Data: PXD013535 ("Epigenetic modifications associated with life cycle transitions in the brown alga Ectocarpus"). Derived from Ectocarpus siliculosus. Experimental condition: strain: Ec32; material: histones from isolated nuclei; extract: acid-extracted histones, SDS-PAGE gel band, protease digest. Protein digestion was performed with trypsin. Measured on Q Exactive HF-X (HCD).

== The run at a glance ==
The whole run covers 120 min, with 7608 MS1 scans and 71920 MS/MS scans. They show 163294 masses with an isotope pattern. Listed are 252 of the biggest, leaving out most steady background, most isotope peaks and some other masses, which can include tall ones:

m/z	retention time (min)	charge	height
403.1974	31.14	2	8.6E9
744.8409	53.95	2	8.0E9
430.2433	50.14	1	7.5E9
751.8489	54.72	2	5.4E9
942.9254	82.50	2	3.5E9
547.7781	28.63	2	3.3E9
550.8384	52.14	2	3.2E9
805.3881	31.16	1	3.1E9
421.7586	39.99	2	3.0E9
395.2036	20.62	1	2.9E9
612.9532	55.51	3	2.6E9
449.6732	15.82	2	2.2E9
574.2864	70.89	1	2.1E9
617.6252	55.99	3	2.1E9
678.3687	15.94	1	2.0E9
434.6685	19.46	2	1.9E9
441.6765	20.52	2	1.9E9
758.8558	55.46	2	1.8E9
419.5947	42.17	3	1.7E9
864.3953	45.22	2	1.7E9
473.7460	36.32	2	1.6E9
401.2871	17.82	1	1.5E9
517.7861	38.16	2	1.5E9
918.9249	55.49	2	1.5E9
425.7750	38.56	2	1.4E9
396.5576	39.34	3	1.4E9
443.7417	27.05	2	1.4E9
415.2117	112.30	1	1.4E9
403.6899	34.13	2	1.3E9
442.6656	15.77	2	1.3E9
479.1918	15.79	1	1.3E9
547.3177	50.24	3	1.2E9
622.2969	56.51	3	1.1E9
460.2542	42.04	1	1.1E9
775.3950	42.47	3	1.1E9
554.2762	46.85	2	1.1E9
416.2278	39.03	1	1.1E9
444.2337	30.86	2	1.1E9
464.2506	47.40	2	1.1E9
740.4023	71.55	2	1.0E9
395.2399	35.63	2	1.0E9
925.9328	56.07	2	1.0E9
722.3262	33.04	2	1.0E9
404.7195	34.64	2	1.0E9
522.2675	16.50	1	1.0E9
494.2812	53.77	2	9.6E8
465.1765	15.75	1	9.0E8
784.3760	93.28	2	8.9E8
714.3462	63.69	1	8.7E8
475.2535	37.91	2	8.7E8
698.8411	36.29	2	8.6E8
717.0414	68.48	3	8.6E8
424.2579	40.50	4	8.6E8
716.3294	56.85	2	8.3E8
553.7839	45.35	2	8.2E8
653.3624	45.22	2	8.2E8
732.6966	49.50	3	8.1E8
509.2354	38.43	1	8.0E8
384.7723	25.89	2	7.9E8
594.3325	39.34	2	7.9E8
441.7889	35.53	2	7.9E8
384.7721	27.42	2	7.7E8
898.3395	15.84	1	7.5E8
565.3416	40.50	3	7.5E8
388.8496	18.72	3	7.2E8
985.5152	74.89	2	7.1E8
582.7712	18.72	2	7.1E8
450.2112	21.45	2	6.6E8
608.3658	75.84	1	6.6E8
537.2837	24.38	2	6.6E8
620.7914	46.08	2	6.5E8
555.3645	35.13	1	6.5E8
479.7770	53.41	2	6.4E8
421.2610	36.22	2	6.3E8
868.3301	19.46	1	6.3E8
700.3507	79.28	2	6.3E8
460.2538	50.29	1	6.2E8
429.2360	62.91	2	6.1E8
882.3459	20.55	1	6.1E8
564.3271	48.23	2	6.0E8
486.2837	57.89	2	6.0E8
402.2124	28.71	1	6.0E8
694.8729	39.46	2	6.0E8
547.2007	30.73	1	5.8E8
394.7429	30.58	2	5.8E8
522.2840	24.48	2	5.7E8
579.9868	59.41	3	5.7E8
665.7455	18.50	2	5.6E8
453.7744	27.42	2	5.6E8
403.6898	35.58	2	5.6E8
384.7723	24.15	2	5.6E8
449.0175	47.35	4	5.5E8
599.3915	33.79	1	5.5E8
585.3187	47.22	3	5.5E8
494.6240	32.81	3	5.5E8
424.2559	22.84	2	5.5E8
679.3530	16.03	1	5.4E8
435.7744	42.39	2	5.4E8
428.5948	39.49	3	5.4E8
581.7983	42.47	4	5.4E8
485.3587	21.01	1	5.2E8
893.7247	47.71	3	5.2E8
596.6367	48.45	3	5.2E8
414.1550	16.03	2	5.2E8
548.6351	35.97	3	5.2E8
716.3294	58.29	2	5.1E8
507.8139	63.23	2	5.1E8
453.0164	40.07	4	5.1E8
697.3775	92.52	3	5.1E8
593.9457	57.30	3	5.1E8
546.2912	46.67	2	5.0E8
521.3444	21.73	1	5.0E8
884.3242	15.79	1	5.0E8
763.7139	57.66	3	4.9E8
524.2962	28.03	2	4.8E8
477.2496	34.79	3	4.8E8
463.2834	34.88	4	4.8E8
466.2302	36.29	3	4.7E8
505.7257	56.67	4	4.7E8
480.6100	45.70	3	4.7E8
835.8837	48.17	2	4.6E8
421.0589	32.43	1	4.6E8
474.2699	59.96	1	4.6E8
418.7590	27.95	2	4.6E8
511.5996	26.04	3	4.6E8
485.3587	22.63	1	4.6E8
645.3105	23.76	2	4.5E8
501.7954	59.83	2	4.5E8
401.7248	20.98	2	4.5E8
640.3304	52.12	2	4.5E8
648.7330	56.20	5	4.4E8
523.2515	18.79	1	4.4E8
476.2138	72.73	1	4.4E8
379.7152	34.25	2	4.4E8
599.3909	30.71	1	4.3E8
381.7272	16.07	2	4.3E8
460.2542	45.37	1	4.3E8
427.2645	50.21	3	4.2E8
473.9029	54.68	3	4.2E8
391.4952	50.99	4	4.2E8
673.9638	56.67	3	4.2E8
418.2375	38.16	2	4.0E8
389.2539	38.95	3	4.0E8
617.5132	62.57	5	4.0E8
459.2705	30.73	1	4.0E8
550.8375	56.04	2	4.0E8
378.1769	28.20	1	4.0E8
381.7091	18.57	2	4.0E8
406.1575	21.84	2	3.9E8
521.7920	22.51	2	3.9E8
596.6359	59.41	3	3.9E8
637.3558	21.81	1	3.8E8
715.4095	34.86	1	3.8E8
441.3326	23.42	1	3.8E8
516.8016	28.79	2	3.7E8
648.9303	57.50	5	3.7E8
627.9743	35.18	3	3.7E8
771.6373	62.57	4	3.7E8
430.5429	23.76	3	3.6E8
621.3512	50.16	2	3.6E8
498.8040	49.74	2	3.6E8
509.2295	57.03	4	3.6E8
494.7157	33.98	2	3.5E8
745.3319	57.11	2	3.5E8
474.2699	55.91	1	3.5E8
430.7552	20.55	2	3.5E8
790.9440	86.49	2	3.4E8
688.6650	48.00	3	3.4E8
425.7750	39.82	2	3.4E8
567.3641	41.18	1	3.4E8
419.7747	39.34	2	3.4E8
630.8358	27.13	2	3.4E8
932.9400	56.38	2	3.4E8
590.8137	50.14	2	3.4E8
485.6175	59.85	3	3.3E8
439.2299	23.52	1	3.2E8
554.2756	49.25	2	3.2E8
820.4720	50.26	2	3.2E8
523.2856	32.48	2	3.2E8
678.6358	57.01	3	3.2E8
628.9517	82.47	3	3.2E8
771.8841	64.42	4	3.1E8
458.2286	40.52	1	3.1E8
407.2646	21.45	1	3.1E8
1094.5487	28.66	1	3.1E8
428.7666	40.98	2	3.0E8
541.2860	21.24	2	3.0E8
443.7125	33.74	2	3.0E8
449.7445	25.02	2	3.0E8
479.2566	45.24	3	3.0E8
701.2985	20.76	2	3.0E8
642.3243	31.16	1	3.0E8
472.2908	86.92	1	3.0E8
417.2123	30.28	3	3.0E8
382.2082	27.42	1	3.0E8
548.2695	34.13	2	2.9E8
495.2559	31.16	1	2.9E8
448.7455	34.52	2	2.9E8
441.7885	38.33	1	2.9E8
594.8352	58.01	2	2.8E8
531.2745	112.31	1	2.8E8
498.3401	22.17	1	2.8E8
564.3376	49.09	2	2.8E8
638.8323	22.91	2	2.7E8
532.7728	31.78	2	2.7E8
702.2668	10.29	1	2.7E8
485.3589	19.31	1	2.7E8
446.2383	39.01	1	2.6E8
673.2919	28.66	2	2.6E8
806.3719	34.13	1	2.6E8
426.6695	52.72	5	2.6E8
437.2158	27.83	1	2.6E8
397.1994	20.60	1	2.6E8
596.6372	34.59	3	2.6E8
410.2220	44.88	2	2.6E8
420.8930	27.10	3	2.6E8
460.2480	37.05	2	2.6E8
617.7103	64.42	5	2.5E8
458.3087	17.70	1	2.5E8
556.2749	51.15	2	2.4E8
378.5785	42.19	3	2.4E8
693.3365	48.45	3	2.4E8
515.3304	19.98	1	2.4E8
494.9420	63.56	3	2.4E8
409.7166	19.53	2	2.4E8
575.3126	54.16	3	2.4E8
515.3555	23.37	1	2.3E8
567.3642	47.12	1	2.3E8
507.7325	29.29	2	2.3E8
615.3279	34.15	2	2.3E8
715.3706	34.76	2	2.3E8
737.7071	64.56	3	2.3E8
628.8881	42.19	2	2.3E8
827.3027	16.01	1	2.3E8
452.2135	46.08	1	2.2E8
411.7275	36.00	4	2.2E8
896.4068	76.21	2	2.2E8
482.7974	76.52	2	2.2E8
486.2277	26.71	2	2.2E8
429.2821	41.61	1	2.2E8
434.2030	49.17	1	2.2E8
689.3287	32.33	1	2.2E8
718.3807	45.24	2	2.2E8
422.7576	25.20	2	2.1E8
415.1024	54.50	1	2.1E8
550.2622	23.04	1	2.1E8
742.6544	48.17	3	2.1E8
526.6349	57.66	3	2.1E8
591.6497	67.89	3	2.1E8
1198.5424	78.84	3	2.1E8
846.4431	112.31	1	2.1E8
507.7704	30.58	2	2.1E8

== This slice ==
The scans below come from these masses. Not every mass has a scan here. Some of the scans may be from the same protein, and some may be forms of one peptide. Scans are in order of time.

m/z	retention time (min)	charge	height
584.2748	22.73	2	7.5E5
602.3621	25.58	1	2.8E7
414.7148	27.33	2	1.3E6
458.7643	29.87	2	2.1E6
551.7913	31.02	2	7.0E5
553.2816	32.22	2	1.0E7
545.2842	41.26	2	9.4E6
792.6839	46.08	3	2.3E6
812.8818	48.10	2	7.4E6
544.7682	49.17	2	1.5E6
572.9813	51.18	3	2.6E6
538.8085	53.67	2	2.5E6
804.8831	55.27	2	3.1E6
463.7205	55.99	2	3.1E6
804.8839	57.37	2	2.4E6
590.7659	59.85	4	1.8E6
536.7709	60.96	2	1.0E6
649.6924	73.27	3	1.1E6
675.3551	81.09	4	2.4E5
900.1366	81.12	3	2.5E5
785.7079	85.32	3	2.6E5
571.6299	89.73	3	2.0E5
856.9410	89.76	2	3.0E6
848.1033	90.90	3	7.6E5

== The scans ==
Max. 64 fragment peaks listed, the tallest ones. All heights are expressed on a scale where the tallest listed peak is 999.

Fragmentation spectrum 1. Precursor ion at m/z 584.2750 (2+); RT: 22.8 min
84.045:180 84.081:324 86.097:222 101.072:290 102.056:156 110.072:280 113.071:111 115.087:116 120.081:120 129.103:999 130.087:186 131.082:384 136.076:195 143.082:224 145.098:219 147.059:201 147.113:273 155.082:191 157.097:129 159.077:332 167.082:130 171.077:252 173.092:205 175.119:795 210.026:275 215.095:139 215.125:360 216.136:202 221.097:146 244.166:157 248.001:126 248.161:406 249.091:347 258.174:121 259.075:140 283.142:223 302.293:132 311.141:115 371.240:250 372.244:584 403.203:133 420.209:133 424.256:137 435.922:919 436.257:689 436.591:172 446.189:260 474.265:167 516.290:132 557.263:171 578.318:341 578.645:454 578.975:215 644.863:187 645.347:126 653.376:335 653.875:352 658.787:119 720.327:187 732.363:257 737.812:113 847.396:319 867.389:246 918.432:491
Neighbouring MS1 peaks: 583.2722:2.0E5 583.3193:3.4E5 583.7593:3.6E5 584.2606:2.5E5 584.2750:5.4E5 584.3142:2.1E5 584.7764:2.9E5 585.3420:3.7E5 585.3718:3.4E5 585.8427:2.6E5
Fragment ions:
84.05 Q-NH3 immonium
84.08 K-NH3 immonium
101.07 Q immonium
110.07 H immonium
120.08 F immonium
129.10 y(1)-H2O+
130.09 y(1)-NH3+
136.08 Y immonium
145.10 a(2)+
147.11 y(1)+
155.08 b(2)-H2O+
173.09 b(2)+
248.16 y(2)+
283.14 b(3)-H2O+
420.21 y(4)+
557.26 y(5)+
720.33 y(6)+
867.39 y(7)+
Assignment: ATQFYHGDTK 99%
Source protein: 2-oxoglutarate dehydrogenase, mitochondrial (OGDC, D7FKZ0)

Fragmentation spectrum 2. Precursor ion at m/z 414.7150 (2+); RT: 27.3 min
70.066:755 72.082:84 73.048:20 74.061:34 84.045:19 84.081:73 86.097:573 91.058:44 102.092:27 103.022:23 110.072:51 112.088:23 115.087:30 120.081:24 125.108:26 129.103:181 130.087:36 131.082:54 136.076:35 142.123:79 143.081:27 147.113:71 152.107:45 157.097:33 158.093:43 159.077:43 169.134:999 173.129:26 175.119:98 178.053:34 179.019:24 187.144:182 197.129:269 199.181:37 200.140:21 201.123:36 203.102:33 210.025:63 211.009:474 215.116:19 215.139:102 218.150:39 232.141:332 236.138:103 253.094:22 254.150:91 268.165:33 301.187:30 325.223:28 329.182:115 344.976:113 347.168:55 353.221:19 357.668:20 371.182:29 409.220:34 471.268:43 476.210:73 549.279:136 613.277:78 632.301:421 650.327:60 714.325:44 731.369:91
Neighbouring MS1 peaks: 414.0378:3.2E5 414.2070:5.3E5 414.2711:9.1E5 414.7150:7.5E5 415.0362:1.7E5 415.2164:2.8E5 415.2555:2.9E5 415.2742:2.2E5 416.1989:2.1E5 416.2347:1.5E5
Fragment ions:
70.07 P immonium
72.08 V immonium
84.05 E-H2O immonium
112.09 R-NH3 immonium
129.10 internal VG-CO
157.10 internal VG
158.09 y(1)-NH3+
169.13 a(2)+
175.12 y(1)+
197.13 b(2)+
215.12 y(2)-NH3+
232.14 y(2)+
236.14 b(3)-H2O+
254.15 b(3)+
325.22 a(4)+
347.17 y(3)+
353.22 b(4)+
476.21 y(4)+
632.30 y(6)+
731.37 y(7)+
Assignment: PVGVEDGR 99%
Source protein: Inositol 2-dehydrogenase (Esi_0022_0162, D8LIK6)

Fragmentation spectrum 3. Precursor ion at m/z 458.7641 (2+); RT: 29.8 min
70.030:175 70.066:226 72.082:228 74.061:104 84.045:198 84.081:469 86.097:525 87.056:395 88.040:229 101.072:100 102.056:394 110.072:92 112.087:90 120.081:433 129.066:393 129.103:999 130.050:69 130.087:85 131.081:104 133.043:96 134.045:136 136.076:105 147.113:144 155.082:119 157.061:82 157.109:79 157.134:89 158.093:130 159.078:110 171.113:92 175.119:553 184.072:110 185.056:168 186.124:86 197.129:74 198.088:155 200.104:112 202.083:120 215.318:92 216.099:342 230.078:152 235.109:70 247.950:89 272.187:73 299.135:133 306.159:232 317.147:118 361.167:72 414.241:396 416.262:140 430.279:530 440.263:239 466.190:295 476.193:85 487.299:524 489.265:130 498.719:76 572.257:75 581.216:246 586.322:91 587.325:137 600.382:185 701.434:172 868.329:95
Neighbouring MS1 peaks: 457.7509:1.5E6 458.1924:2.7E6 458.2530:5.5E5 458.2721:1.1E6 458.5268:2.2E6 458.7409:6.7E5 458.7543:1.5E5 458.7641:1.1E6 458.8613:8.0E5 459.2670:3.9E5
Fragment ions:
72.08 V immonium
74.06 a(1)+
86.10 L/I immonium
87.06 N immonium
112.09 R-NH3 immonium
157.11 y(1)-H2O+
158.09 y(1)-NH3+
175.12 y(1)+
198.09 b(2)-H2O+
216.10 b(2)+
299.14 b(3)-H2O+
317.15 b(3)+
416.26 y(4)+
487.30 y(5)+
600.38 y(6)+
701.43 y(7)+
Assignment: TNTIAAVAR 99%
Source protein: asparagine--tRNA ligase (ASNRS, D7G2B1)

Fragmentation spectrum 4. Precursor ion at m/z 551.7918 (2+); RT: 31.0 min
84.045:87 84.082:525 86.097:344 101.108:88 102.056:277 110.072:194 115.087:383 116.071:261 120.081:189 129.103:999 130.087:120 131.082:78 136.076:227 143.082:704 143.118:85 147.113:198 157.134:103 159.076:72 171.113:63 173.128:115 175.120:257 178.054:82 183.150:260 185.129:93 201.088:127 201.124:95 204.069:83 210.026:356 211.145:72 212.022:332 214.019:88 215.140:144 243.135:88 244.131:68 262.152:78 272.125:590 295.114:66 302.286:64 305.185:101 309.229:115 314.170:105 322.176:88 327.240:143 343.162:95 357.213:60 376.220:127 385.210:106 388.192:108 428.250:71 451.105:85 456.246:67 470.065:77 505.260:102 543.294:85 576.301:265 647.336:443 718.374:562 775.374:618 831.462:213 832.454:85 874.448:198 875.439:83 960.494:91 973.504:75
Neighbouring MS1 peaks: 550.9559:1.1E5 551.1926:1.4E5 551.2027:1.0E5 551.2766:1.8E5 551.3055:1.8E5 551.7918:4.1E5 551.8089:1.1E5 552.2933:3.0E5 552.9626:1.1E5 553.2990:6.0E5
Fragment ions:
84.05 E-H2O immonium
84.08 K-NH3 immonium
86.10 L/I immonium
101.11 K immonium
102.06 E immonium
115.09 a(2)+
129.10 y(1)-H2O+
130.09 y(1)-NH3+
143.08 b(2)+
147.11 y(1)+
201.12 y(2)-NH3+
244.13 a(3)+
272.13 b(3)+
305.19 y(3)+
314.17 internal AEL
343.16 internal AAAE
357.21 a(4)+
376.22 y(4)+
385.21 b(4)+
428.25 a(5)+
456.25 b(5)+
505.26 y(5)+
576.30 y(6)+
647.34 y(7)+
718.37 y(8)+
831.46 y(9)+
960.49 y(10)+
Assignment: AAELAAAEASAK 99%
Source protein: Peroxisomal membrane protein PEX14 (Esi_0023_0117, D8LIY3)

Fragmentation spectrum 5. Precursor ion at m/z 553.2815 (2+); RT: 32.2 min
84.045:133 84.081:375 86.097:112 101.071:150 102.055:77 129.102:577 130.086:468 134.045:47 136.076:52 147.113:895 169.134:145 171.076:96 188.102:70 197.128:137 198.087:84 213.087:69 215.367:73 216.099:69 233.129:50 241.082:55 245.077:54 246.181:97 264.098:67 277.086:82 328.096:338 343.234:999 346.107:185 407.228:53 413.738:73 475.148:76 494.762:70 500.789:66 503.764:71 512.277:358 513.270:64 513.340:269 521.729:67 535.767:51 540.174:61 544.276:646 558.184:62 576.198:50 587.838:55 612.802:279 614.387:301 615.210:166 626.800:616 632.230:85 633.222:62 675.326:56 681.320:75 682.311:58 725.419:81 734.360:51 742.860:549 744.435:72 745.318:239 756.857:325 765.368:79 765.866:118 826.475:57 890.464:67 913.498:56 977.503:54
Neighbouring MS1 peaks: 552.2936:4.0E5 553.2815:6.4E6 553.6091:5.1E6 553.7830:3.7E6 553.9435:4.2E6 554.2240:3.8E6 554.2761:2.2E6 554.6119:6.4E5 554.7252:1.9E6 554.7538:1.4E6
Fragment ions:
84.05 E-H2O immonium
84.08 K-NH3 immonium
86.10 L/I immonium
101.07 a(1)+
102.06 E immonium
129.10 y(1)-H2O+
130.09 y(1)-NH3+
147.11 y(1)+
169.13 internal PV-CO
188.10 a(2)+
197.13 internal PV
198.09 b(2)-H2O+
216.10 b(2)+
246.18 y(2)+
277.09 internal M[Oxidation]E
343.23 y(3)+
346.11 b(3)-NH3+
475.15 b(4)-NH3+
513.34 y(5)+
544.28 precursor-H2O++
576.20 b(5)-NH3+
614.39 y(6)+
632.23 b(6)-H2O+
633.22 b(6)-NH3+
725.42 y(7)-H2O+
745.32 b(7)-H2O+
890.46 y(8)+
913.50 y(9)-CH4SO+
977.50 y(9)+
Assignment: QSM[Oxidation]ETGLPVK 99%
Source protein: Inositol 2-dehydrogenase (Esi_0022_0162, D8LIK6)

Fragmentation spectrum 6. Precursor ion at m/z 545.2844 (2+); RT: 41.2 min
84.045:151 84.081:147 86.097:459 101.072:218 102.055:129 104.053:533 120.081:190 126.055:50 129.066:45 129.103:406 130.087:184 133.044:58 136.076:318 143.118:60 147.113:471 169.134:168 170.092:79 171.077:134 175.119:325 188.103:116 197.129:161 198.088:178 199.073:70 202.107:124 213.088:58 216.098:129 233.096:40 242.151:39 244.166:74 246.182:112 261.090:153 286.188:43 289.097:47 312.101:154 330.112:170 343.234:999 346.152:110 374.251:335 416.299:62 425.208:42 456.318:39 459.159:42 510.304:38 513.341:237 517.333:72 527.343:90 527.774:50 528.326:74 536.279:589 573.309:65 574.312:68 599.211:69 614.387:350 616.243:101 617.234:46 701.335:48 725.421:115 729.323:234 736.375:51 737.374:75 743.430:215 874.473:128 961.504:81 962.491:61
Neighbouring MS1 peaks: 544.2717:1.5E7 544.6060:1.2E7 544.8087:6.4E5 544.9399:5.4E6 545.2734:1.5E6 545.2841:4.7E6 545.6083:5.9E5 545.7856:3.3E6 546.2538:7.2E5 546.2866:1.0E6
Against scan 5, this peptide measures about 15.99 Da lighter. The peaks in common include that scan's b(2)+, y(1)+, y(2)+, y(3)+, y(5)+ and y(6)+. Shifted by that mass: that scan's y(8)+ to 874.47, y(9)+ to 961.50.
Fragment ions:
84.05 E-H2O immonium
84.08 K-NH3 immonium
86.10 L/I immonium
101.07 a(1)+
102.06 E immonium
104.05 M immonium
129.10 y(1)-H2O+
130.09 y(1)-NH3+
147.11 y(1)+
169.13 internal PV-CO
188.10 a(2)+
197.13 internal PV
198.09 b(2)-H2O+
199.07 b(2)-NH3+
216.10 b(2)+
233.10 internal ME-CO
246.18 y(2)+
261.09 internal ME
330.11 b(3)-NH3+
343.23 y(3)+
456.32 y(4)+
459.16 b(4)-NH3+
513.34 y(5)+
536.28 precursor-H2O++
614.39 y(6)+
616.24 b(6)-H2O+
725.42 y(7)-H2O+
729.32 b(7)-H2O+
743.43 y(7)+
874.47 y(8)+
961.50 y(9)+
Assignment: QSMETGLPVK 99%
Source protein: Inositol 2-dehydrogenase (Esi_0022_0162, D8LIK6)

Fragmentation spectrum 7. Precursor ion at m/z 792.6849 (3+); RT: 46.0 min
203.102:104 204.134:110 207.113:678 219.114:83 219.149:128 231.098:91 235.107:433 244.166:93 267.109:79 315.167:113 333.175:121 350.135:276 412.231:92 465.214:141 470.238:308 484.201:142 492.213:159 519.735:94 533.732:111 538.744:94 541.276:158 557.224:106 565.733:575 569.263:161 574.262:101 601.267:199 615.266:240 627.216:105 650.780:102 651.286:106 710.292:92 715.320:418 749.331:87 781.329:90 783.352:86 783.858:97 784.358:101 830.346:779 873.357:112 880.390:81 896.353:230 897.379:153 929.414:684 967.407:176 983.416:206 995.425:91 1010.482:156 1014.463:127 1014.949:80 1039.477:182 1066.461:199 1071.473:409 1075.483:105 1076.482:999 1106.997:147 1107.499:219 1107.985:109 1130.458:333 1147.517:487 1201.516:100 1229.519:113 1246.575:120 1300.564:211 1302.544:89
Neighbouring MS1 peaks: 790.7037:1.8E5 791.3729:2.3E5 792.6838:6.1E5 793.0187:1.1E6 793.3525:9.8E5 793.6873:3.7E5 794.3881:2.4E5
Fragment ions:
204.13 y(2)+
207.11 a(2)+
219.11 internal AF
235.11 b(2)+
267.11 internal HE
315.17 y(3)-H2O+
333.18 y(3)+
350.14 b(3)+
465.21 y(8)++
470.24 y(4)+
492.21 b(8)++
538.74 y(9)++
541.28 y(5)+
557.22 b(9)-NH3++
565.73 b(9)++
574.26 y(10)++
615.27 b(10)++
650.78 b(11)++
651.29 b(11)++ 13C
715.32 y(6)+
830.35 y(7)+
929.41 y(8)+
983.42 b(8)+
1039.48 y(18)-CH4SO++
1066.46 b(9)-CH4SO+
1071.47 y(18)++
1076.48 y(9)+
1107.00 y(19)++
1107.50 y(19)++ 13C
1130.46 b(9)+
1147.52 y(10)+
1229.52 b(10)+
1246.58 y(11)+
1300.56 b(11)+
Assignment: YADAYRNEM[Oxidation]VAFVDC[Propionamide]AHEGK 75%
Source protein: Inositol 2-dehydrogenase (Esi_0022_0162, D8LIK6), if the peptide is right

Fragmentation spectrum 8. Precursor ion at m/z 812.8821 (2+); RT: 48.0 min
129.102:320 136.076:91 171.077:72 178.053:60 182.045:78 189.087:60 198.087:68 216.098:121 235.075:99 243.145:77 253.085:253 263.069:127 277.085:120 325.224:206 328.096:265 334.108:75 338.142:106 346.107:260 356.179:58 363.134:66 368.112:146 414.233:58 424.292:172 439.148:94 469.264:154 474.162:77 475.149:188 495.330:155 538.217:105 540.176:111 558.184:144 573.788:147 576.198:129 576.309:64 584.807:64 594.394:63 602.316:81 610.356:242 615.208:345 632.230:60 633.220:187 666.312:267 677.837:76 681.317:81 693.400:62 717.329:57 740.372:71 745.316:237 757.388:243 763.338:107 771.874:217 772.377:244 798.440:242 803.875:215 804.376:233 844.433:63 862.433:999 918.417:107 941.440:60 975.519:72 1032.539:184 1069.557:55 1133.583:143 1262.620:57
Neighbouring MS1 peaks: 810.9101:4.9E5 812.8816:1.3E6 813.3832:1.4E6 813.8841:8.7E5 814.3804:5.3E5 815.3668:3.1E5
Compared with scan 5, the neutral mass is about 519.20 Da heavier. Shared peaks include that scan's b(2)+. Shifted by that mass: scan 5's y(1)+ to 666.31 (y(6)+ here), y(3)+ to 862.43 (y(8)+ here), y(5)+ to 1032.54 (y(10)+ here), y(6)+ to 1133.58 (y(11)+ here).
Fragment ions:
189.09 y(2)-CH4SO+
198.09 b(2)-H2O+
216.10 b(2)+
235.08 y(2)-H2O+
253.09 y(2)+
263.07 internal DM[Oxidation]
277.09 internal M[Oxidation]E
325.22 internal PVK
334.11 internal ADM[Oxidation]
346.11 b(3)-NH3+
363.13 b(3)+
368.11 y(3)+
414.23 internal KVAD
424.29 internal PVKV
439.15 y(4)+
474.16 b(4)-H2O+
475.15 b(4)-NH3+
495.33 internal PVKVA
538.22 y(5)+
576.20 b(5)-NH3+
584.81 b(11)-H2O++
602.32 y(6)-CH4SO+
610.36 internal PVKVAD
632.23 b(6)-H2O+
633.22 b(6)-NH3+
666.31 y(6)+
677.84 b(13)-H2O++
745.32 b(7)-H2O+
798.44 y(8)-CH4SO+
803.88 precursor-H2O++
804.38 precursor-H2O++ 13C
862.43 y(8)+
941.44 b(9)-H2O+
975.52 y(9)+
1032.54 y(10)+
1133.58 y(11)+
1262.62 y(12)+
Assignment: QSM[Oxidation]ETGLPVKVADM[Oxidation]S 99%
Source protein: Inositol 2-dehydrogenase (Esi_0022_0162, D8LIK6)

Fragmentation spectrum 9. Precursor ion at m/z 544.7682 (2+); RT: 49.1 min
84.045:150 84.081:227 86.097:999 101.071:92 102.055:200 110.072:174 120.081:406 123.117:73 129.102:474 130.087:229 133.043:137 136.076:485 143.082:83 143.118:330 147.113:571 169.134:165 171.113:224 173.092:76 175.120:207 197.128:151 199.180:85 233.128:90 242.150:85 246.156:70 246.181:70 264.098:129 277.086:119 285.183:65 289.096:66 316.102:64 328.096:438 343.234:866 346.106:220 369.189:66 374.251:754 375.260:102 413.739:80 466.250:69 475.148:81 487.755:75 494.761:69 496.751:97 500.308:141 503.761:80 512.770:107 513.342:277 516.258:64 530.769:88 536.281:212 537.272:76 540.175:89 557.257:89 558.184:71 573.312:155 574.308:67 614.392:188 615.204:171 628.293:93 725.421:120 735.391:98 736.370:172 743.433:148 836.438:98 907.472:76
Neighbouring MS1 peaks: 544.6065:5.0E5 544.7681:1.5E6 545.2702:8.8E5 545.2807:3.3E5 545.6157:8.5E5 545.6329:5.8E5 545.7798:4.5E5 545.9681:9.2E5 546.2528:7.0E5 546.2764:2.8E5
Compared with scan 5, this peptide measures about 17.03 Da lighter. The peaks in common include scan 5's y(1)+, y(2)+, y(3)+, y(5)+ and y(6)+.
Fragment ions:
84.05 a(1)+
84.08 K-NH3 immonium
86.10 L/I immonium
101.07 Q immonium
102.06 E immonium
129.10 y(1)-H2O+
130.09 y(1)-NH3+
147.11 y(1)+
246.18 y(2)+
328.10 b(3)-H2O+
343.23 y(3)+
346.11 b(3)+
475.15 b(4)+
512.77 precursor-CH4SO++
513.34 y(5)+
558.18 b(5)-H2O+
614.39 y(6)+
615.20 b(6)-H2O+
725.42 y(7)-H2O+
743.43 y(7)+
Assignment: [Gln->pyro-Glu]-QSM[Oxidation]ETGLPVK 99%
Source protein: Inositol 2-dehydrogenase (Esi_0022_0162, D8LIK6)
Probable second peptide in the scan: VAAAEDAVATSTTALDK, 3+, precursor 545.28. Ions: b(2)+ 171.11, b(3)+ 242.15, b(6)+ 557.26, b(7)+ 628.29, y(7)+ 735.39, y(8)+ 836.44, y(9)+ 907.47

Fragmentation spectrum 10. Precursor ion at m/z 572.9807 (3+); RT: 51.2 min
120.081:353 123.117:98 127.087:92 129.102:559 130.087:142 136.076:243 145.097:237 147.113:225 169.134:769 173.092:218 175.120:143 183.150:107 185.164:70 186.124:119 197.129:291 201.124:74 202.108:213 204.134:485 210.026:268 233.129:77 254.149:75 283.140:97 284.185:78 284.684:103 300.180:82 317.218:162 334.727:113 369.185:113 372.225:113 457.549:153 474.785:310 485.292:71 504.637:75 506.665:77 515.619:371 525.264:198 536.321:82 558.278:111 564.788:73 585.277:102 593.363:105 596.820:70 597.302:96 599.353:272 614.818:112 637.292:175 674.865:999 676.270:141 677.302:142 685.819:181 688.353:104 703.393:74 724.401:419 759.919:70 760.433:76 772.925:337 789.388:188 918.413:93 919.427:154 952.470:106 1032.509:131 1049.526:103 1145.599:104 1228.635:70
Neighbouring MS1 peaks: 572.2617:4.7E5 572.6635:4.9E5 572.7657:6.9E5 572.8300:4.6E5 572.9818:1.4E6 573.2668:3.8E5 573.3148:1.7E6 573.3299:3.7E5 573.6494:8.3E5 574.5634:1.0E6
Fragment ions:
129.10 y(1)-H2O+
130.09 y(1)-NH3+
136.08 Y immonium
145.10 a(2)+
147.11 y(1)+
173.09 b(2)+
186.12 y(2)-H2O+
204.13 y(2)+
254.15 internal PVG
317.22 y(3)+
474.79 y(9)++
515.62 y(15)+++
593.36 y(5)+
596.82 y(11)++
674.87 y(13)++
724.40 y(14)++
772.93 y(15)++
Assignment: ATPVGVEDGRAAYLIGK 99%
Source protein: Inositol 2-dehydrogenase (Esi_0022_0162, D8LIK6)

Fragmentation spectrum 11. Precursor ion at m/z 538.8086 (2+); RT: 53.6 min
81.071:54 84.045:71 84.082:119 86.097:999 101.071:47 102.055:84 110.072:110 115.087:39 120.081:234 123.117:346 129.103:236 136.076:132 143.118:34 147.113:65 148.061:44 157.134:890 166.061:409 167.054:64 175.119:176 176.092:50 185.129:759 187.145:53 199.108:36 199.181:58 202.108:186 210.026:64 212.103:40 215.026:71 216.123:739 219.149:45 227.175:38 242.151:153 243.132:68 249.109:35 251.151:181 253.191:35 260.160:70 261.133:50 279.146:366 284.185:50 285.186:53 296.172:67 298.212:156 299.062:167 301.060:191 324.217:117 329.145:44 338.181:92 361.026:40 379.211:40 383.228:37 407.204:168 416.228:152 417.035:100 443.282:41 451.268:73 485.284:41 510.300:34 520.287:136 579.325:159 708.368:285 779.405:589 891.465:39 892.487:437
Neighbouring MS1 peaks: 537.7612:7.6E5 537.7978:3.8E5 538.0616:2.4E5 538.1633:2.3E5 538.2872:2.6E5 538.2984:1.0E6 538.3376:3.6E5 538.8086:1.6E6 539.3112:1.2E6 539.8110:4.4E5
Fragment ions:
84.05 E-H2O immonium
86.10 L/I immonium
101.07 Q immonium
102.06 E immonium
136.08 Y immonium
157.13 a(2)+
175.12 y(1)+
185.13 b(2)+
199.18 internal LL-CO
227.18 internal LL
242.15 internal QI
298.21 b(3)+
329.15 internal AEQ
338.18 y(2)+
451.27 y(3)+
579.33 y(4)+
708.37 y(5)+
779.41 y(6)+
892.49 y(7)+
Assignment: ALLAEQIYR 99%
Source protein: Uncharacterized protein (Esi_0122_0077, D7FIP1)

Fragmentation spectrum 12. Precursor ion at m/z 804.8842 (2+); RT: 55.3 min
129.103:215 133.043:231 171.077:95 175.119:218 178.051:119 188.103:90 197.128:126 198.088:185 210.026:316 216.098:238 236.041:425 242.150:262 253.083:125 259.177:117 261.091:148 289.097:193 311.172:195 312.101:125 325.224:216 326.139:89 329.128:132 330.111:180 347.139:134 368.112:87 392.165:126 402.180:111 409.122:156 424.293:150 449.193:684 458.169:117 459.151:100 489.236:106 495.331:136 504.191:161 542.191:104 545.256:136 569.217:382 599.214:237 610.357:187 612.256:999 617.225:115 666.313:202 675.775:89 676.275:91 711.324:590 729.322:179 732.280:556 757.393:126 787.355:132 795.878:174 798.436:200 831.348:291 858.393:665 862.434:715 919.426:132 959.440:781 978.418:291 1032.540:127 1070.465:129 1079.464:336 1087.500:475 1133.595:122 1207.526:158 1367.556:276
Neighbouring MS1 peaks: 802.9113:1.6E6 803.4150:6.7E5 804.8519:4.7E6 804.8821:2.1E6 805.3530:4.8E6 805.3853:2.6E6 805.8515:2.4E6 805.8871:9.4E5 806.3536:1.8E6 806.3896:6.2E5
Against scan 8, the neutral mass is about 16.00 Da lighter. Shared peaks include that scan's b(2)+, y(2)+, y(3)+, y(6)+, y(8)+, y(10)+ and y(11)+. Moved by the same mass: that scan's b(3)+ to 347.14.
Fragment ions:
188.10 a(2)+
198.09 b(2)-H2O+
216.10 b(2)+
253.08 y(2)+
325.22 internal PVK
329.13 b(3)-H2O+
330.11 b(3)-NH3+
347.14 b(3)+
368.11 y(3)+
424.29 internal PVKV
458.17 b(4)-H2O+
459.15 b(4)-NH3+
495.33 internal PVKVA
610.36 internal PVKVAD
617.23 b(6)-NH3+
666.31 y(6)+
729.32 b(7)-H2O+
795.88 precursor-H2O++
798.44 y(8)-CH4SO+
862.43 y(8)+
1032.54 y(10)+
1133.60 y(11)+
Assignment: QSMETGLPVKVADM[Oxidation]S 99%
Source protein: Inositol 2-dehydrogenase (Esi_0022_0162, D8LIK6)

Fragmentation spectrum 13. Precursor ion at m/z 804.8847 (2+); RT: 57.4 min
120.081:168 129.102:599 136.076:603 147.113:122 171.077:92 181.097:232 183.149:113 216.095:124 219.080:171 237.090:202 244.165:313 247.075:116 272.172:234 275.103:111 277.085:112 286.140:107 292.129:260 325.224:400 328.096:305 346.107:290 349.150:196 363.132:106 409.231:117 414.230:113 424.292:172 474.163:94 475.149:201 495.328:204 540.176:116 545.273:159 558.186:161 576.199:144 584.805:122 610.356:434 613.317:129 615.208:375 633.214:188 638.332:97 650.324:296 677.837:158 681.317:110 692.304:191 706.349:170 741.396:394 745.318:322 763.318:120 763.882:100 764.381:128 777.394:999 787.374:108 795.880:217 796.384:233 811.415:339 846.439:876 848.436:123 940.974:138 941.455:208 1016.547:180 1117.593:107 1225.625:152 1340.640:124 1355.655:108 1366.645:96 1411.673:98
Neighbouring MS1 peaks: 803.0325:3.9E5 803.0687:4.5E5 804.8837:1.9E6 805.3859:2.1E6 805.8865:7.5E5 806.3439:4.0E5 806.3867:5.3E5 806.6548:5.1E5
Relative to scan 8, the neutral mass is about 15.99 Da lighter. The peaks in common include scan 8's b(2)+ and b(3)+. Shifted by that mass: that scan's y(2)+ to 237.09, y(6)+ to 650.32, y(8)+ to 846.44, y(10)+ to 1016.55, y(11)+ to 1117.59.
Fragment ions:
216.10 b(2)+
219.08 y(2)-H2O+
237.09 y(2)+
286.14 internal VAD
325.22 internal PVK
346.11 b(3)-NH3+
363.13 b(3)+
424.29 internal PVKV
474.16 b(4)-H2O+
475.15 b(4)-NH3+
495.33 internal PVKVA
576.20 b(5)-NH3+
584.81 b(11)-H2O++
610.36 internal PVKVAD
633.21 b(6)-NH3+
650.32 y(6)+
677.84 b(13)-H2O++
745.32 b(7)-H2O+
763.32 b(7)+
795.88 precursor-H2O++
796.38 precursor-NH3++
846.44 y(8)+
941.46 b(9)-H2O+
1016.55 y(10)+
1117.59 y(11)+
1355.66 b(13)-NH3+
Assignment: QSM[Oxidation]ETGLPVKVADMS 99%
Source protein: Inositol 2-dehydrogenase (Esi_0022_0162, D8LIK6)

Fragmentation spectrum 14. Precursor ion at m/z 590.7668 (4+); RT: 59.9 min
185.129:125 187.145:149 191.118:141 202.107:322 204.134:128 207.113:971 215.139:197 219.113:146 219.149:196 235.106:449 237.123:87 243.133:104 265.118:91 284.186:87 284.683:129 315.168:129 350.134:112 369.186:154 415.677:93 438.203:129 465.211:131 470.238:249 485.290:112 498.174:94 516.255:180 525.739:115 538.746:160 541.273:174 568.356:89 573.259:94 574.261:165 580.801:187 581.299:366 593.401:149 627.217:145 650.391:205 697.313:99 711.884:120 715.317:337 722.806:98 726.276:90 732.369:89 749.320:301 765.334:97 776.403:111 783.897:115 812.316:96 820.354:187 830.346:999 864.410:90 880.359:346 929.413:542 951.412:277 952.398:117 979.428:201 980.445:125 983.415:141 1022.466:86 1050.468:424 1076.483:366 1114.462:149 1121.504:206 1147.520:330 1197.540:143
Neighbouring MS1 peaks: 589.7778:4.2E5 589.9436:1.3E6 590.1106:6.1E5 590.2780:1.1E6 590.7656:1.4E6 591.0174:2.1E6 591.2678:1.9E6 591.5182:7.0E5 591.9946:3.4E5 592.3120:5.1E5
Fragment ions:
191.12 internal AF-CO
204.13 y(2)+
207.11 a(2)+
219.11 internal AF
235.11 b(2)+
315.17 y(3)-H2O+
350.13 b(3)+
415.68 y(7)++
465.21 y(8)++
470.24 y(4)+
498.17 internal DC[Propionamide]AH
538.75 y(9)++
541.27 y(5)+
574.26 y(10)++
697.31 y(6)-H2O+
715.32 y(6)+
830.35 y(7)+
929.41 y(8)+
983.42 b(8)+
1076.48 y(9)+
1114.46 b(9)+
1147.52 y(10)+
Assignment: YADAYRNEMVAFVDC[Propionamide]AHEGK 90%
Source protein: Inositol 2-dehydrogenase (Esi_0022_0162, D8LIK6)

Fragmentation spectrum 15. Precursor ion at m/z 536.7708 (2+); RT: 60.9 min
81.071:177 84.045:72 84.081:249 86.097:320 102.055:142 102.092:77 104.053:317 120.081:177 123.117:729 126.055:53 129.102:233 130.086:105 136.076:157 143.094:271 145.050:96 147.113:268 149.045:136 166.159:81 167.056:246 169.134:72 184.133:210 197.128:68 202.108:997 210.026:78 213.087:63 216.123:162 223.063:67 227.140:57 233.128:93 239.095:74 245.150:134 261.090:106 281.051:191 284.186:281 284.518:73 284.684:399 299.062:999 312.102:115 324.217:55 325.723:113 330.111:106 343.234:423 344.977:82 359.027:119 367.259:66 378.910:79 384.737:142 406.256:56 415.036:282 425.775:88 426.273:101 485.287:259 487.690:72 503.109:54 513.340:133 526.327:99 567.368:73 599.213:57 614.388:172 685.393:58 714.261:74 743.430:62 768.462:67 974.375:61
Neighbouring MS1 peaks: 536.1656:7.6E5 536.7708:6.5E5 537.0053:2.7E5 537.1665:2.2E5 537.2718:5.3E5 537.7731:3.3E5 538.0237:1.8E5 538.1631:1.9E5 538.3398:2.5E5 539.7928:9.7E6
Against scan 9, the neutral mass is about 15.99 Da lighter. The peaks in common include that scan's y(1)+, y(3)+, y(5)+, y(6)+ and y(7)+. Moved by the same mass: scan 9's b(3)+ to 330.11.
Fragment ions:
84.05 a(1)+
84.08 K-NH3 immonium
86.10 L/I immonium
102.06 E immonium
104.05 M immonium
129.10 y(1)-H2O+
130.09 y(1)-NH3+
147.11 y(1)+
312.10 b(3)-H2O+
330.11 b(3)+
343.23 y(3)+
513.34 y(5)+
599.21 b(6)-H2O+
614.39 y(6)+
743.43 y(7)+
Assignment: [Gln->pyro-Glu]-QSMETGLPVK 99%
Source protein: Inositol 2-dehydrogenase (Esi_0022_0162, D8LIK6)

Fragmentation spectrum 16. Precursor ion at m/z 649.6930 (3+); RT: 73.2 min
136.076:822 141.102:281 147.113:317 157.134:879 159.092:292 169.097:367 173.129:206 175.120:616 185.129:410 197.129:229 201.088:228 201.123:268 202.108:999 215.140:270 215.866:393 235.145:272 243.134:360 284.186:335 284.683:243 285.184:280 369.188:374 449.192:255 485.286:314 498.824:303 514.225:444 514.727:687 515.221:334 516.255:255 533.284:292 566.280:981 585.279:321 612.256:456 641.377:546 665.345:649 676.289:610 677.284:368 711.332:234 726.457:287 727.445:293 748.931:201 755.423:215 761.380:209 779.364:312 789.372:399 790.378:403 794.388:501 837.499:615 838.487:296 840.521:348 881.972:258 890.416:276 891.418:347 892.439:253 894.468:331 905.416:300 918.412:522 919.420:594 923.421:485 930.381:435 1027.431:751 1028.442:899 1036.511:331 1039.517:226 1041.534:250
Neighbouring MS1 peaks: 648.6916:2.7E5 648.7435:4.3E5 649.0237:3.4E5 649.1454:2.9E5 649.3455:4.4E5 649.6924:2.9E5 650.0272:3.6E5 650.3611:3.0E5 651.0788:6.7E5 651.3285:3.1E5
Fragment ions:
147.11 y(1)+
157.13 a(2)+
159.09 y(3)-H2O++
185.13 b(2)+
566.28 y(6)+
665.35 y(7)+
794.39 y(8)+
881.97 y(16)++
905.42 y(9)-H2O+
923.42 y(9)+
1036.51 y(10)+
Assignment: ALDKIKELLEEVGSSTSK 90%
Source protein: Peroxisomal membrane protein PEX14 (Esi_0023_0117, D8LIY3)

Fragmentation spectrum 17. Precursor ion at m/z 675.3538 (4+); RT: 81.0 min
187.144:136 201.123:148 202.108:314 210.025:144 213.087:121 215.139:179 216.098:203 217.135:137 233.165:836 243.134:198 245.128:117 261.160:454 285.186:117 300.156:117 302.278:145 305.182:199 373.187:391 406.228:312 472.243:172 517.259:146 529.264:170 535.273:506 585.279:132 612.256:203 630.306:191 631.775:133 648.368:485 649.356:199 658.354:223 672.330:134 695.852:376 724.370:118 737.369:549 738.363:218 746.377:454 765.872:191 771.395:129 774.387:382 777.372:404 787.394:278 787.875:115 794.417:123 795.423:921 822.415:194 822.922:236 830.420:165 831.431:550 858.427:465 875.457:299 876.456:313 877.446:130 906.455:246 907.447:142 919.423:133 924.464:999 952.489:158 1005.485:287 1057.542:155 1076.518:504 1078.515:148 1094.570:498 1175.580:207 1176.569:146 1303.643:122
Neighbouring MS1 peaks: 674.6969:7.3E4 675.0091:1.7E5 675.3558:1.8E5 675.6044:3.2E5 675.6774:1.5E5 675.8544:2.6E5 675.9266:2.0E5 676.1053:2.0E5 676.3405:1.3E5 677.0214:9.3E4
Fragment ions:
187.14 internal TL-CO
201.12 y(2)-NH3+
215.14 internal TL
233.17 internal FL-CO
243.13 internal IE
261.16 internal FL
300.16 internal GIE
305.18 y(3)+
406.23 y(4)+
517.26 y(5)-H2O+
535.27 y(5)+
658.35 b(6)+
695.85 b(13)++
737.37 b(14)-H2O++
746.38 b(14)++
787.39 b(7)+
795.42 y(7)+
822.42 b(16)-H2O++
822.92 b(16)-NH3++
831.43 b(16)++
858.43 b(8)+
906.46 y(8)-H2O+
907.45 y(8)-NH3+
924.46 y(8)+
952.49 b(18)++
1094.57 y(10)+
Assignment: RAVTTEEAKAFADTLGIEFLETSAK 99%
Source protein: Rab1B, RAB family GTPase (Rab1B, D7FNV2)

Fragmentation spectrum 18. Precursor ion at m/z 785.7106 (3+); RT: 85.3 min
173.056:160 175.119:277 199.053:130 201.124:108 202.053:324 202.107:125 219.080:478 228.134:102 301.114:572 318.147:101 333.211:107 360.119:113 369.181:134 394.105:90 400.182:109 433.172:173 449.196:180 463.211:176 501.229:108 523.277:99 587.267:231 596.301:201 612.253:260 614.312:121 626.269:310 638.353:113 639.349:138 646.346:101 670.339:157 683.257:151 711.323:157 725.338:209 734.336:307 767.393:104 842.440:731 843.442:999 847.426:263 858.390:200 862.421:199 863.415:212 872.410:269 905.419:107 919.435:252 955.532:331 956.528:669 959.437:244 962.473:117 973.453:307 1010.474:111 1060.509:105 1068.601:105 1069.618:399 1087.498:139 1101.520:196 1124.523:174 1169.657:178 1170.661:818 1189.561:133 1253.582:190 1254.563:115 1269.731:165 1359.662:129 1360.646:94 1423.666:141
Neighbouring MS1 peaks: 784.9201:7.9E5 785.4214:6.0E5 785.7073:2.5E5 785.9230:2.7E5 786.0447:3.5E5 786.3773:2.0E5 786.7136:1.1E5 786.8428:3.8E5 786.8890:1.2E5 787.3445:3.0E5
Fragment ions:
175.12 y(1)+
219.08 b(2)+
318.15 b(3)+
433.17 b(4)+
587.27 y(5)+
670.34 y(6)-CH4SO+
734.34 y(6)+
847.43 y(7)+
905.42 y(16)++
1010.47 y(8)+
1060.51 y(19)-NH3++
1124.52 y(9)+
1189.56 y(10)-CH4SO+
1253.58 y(10)+
1423.67 y(12)+
Assignment: AM[Oxidation]VDIGSELGIENYIFGM[Oxidation]AHR 99%
Source protein: 2-oxoglutarate dehydrogenase, mitochondrial (OGDC, D7FKZ0)
Probable second peptide in the scan: GDQVTLIGFGTFSVK, 2+, precursor 784.92. Ions: b(2)+ 173.06, b(3)+ 301.11, y(3)+ 333.21, b(4)+ 400.18, b(5)+ 501.23, b(6)+ 614.31, y(8)+ 842.44, y(10)+ 1068.60, y(11)+ 1169.66

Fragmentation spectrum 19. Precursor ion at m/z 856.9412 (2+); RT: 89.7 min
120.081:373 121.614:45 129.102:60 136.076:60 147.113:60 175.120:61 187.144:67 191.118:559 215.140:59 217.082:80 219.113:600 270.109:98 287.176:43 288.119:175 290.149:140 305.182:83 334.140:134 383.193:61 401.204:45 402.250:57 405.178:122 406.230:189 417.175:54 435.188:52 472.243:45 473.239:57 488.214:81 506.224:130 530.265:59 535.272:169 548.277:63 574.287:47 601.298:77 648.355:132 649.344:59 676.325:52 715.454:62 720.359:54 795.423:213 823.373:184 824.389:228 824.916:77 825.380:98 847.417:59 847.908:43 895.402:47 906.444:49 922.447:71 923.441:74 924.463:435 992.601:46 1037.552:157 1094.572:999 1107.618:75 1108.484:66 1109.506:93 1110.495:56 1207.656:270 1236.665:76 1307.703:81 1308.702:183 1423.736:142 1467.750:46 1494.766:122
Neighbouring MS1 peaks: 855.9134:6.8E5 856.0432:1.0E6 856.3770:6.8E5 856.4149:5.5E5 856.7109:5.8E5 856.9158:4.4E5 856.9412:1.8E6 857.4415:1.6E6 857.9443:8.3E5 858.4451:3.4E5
Compared with scan 17, this peptide measures about 985.52 Da lighter. Shared peaks include that scan's y(3)+, y(4)+, y(5)+, y(7)+, y(8)+ and y(10)+.
Fragment ions:
120.08 F immonium
129.10 y(1)-H2O+
147.11 y(1)+
187.14 internal TL-CO
191.12 a(2)+
215.14 internal TL
217.08 internal DT
219.11 b(2)+
270.11 internal ADT-H2O
288.12 internal ADT
290.15 b(3)+
305.18 y(3)+
334.14 internal FAD
401.20 internal ADTL
405.18 b(4)+
406.23 y(4)+
435.19 internal FADT
488.21 b(5)-H2O+
506.22 b(5)+
535.27 y(5)+
601.30 b(6)-H2O+
648.36 y(6)+
676.33 b(7)+
795.42 y(7)+
924.46 y(8)+
1037.55 y(9)+
1094.57 y(10)+
1207.66 y(11)+
1308.70 y(12)+
1423.74 y(13)+
1494.77 y(14)+
Assignment: AFADTLGIEFLETSAK 99%
Source protein: Rab1B, RAB family GTPase (Rab1B, D7FNV2)

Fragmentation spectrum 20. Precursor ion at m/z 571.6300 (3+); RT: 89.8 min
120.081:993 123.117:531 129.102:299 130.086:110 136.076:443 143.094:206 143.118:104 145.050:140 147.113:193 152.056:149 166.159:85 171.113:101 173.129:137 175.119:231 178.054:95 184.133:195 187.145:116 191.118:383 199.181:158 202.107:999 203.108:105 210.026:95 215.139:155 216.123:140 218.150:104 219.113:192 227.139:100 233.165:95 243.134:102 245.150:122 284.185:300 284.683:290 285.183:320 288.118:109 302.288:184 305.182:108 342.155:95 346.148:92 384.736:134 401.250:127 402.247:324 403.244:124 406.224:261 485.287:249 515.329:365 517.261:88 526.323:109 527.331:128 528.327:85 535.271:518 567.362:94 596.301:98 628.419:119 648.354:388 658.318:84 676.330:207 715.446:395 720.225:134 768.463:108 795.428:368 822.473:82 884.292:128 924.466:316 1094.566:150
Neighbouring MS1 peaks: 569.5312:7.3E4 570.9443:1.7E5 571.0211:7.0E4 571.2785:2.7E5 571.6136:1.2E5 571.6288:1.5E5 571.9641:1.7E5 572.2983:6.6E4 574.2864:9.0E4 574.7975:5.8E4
Same neutral mass as scan 19, at another charge and at about the same time. The peaks in common include scan 19's y(1)+, y(3)+, y(4)+, y(5)+, y(6)+, y(7)+, y(8)+ and y(10)+.
Fragment ions:
120.08 F immonium
129.10 y(1)-H2O+
130.09 y(1)-NH3+
147.11 y(1)+
191.12 a(2)+
218.15 y(2)+
219.11 b(2)+
288.12 internal ADT
305.18 y(3)+
406.22 y(4)+
517.26 y(5)-H2O+
535.27 y(5)+
648.35 y(6)+
658.32 b(7)-H2O+
676.33 b(7)+
795.43 y(7)+
924.47 y(8)+
1094.57 y(10)+
Assignment: AFADTLGIEFLETSAK 99%
Source protein: Rab1B, RAB family GTPase (Rab1B, D7FNV2)

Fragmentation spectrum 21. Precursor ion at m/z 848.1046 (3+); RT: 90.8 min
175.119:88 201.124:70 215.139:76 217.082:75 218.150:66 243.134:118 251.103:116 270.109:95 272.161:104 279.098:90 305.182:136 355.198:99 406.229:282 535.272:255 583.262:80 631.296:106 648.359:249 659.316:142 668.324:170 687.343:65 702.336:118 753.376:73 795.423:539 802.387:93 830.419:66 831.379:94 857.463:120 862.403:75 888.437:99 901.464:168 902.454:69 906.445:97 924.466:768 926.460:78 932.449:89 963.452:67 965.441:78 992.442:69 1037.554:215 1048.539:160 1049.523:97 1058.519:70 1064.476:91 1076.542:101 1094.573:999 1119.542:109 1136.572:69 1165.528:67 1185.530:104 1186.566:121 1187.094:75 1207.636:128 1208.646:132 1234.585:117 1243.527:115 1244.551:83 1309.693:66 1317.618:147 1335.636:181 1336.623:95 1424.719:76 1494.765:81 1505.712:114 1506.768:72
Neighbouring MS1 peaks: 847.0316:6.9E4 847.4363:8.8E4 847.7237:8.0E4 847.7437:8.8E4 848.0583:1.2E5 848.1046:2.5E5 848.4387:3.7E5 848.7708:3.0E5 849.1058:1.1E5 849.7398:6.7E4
Against scan 17, the neutral mass is about 156.09 Da lighter. The peaks in common include scan 17's y(3)+, y(4)+, y(5)+, y(7)+, y(8)+ and y(10)+. Moved by the same mass, divided by the ion's charge: that scan's b(7)+ to 631.30 (b(6)+ here), b(8)+ to 702.34 (b(7)+ here), b(14)++ to 668.32 (b(13)++ here), b(16)++ to 753.38 (b(15)++ here).
Fragment ions:
201.12 y(2)-NH3+
215.14 internal TL
217.08 internal DT
218.15 y(2)+
243.13 internal IE
272.16 b(3)+
305.18 y(3)+
355.20 b(4)-H2O+
406.23 y(4)+
535.27 y(5)+
631.30 b(6)+
648.36 y(6)+
659.32 b(13)-H2O++
668.32 b(13)++
702.34 b(7)+
753.38 b(15)++
795.42 y(7)+
830.42 b(8)+
901.46 b(9)+
906.45 y(8)-H2O+
924.47 y(8)+
1037.55 y(9)+
1048.54 b(10)+
1094.57 y(10)+
1207.64 y(11)+
1208.65 y(11)+ 13C
1234.59 b(12)+
1317.62 b(13)-H2O+
1335.64 b(13)+
1494.77 y(14)+
Assignment: AVTTEEAKAFADTLGIEFLETSAK 99%
Source protein: Rab1B, RAB family GTPase (Rab1B, D7FNV2)

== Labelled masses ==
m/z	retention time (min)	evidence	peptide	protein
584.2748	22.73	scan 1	ATQFYHGDTK	OGDC
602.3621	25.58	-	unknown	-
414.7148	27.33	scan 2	PVGVEDGR	Inositol 2-dehydrogenase (D8LIK6)
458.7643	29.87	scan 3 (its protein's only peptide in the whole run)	TNTIAAVAR	ASNRS (rests on one peptide)
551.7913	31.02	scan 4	AAELAAAEASAK	Peroxisomal membrane protein PEX14 (D8LIY3)
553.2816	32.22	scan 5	QSM[Oxidation]ETGLPVK	Inositol 2-dehydrogenase (D8LIK6)
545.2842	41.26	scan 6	QSMETGLPVK	Inositol 2-dehydrogenase (D8LIK6)
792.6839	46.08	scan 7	YADAYRNEM[Oxidation]VAFVDC[Propionamide]AHEGK (uncertain)	Inositol 2-dehydrogenase (D8LIK6), if the peptide is right
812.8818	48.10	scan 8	QSM[Oxidation]ETGLPVKVADM[Oxidation]S	Inositol 2-dehydrogenase (D8LIK6)
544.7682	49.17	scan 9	[Gln->pyro-Glu]-QSM[Oxidation]ETGLPVK	Inositol 2-dehydrogenase (D8LIK6)
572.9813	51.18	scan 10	ATPVGVEDGRAAYLIGK	Inositol 2-dehydrogenase (D8LIK6)
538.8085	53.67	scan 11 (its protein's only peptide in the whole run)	ALLAEQIYR	Uncharacterized protein (D7FIP1) (rests on one peptide)
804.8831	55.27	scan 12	QSMETGLPVKVADM[Oxidation]S	Inositol 2-dehydrogenase (D8LIK6)
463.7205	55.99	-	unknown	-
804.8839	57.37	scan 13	QSM[Oxidation]ETGLPVKVADMS	Inositol 2-dehydrogenase (D8LIK6)
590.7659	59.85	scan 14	YADAYRNEMVAFVDC[Propionamide]AHEGK	Inositol 2-dehydrogenase (D8LIK6)
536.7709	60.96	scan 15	[Gln->pyro-Glu]-QSMETGLPVK	Inositol 2-dehydrogenase (D8LIK6)
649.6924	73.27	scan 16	ALDKIKELLEEVGSSTSK	Peroxisomal membrane protein PEX14 (D8LIY3)
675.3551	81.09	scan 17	RAVTTEEAKAFADTLGIEFLETSAK	Rab1B
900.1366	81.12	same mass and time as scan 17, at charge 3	RAVTTEEAKAFADTLGIEFLETSAK	Rab1B
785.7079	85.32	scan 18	AM[Oxidation]VDIGSELGIENYIFGM[Oxidation]AHR	OGDC
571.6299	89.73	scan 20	AFADTLGIEFLETSAK	Rab1B
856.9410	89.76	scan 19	AFADTLGIEFLETSAK	Rab1B
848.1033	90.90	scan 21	AVTTEEAKAFADTLGIEFLETSAK	Rab1B

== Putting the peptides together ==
- Scans 1 and 18: 2 peptides of 2-oxoglutarate dehydrogenase, mitochondrial (OGDC, D7FKZ0). These scans cover residues 242-262 and 346-355 of its 866 residues.
- Scans 2, 5, 6, 8, 9, 10, 12, 13, 14 and 15: 5 peptides of Inositol 2-dehydrogenase (Esi_0022_0162, D8LIK6). These scans cover residues 283-319 and 323-337 of its 337 residues. Scan 7 may belong here too.
- Scans 4 and 16: 2 peptides of Peroxisomal membrane protein PEX14 (Esi_0023_0117, D8LIY3). These scans cover residues 50-61 and 127-144 of its 215 residues.
- Scans 17, 19, 20 and 21: 3 peptides of Rab1B, RAB family GTPase (Rab1B, D7FNV2). These scans cover residues 129-153 of its 203 residues.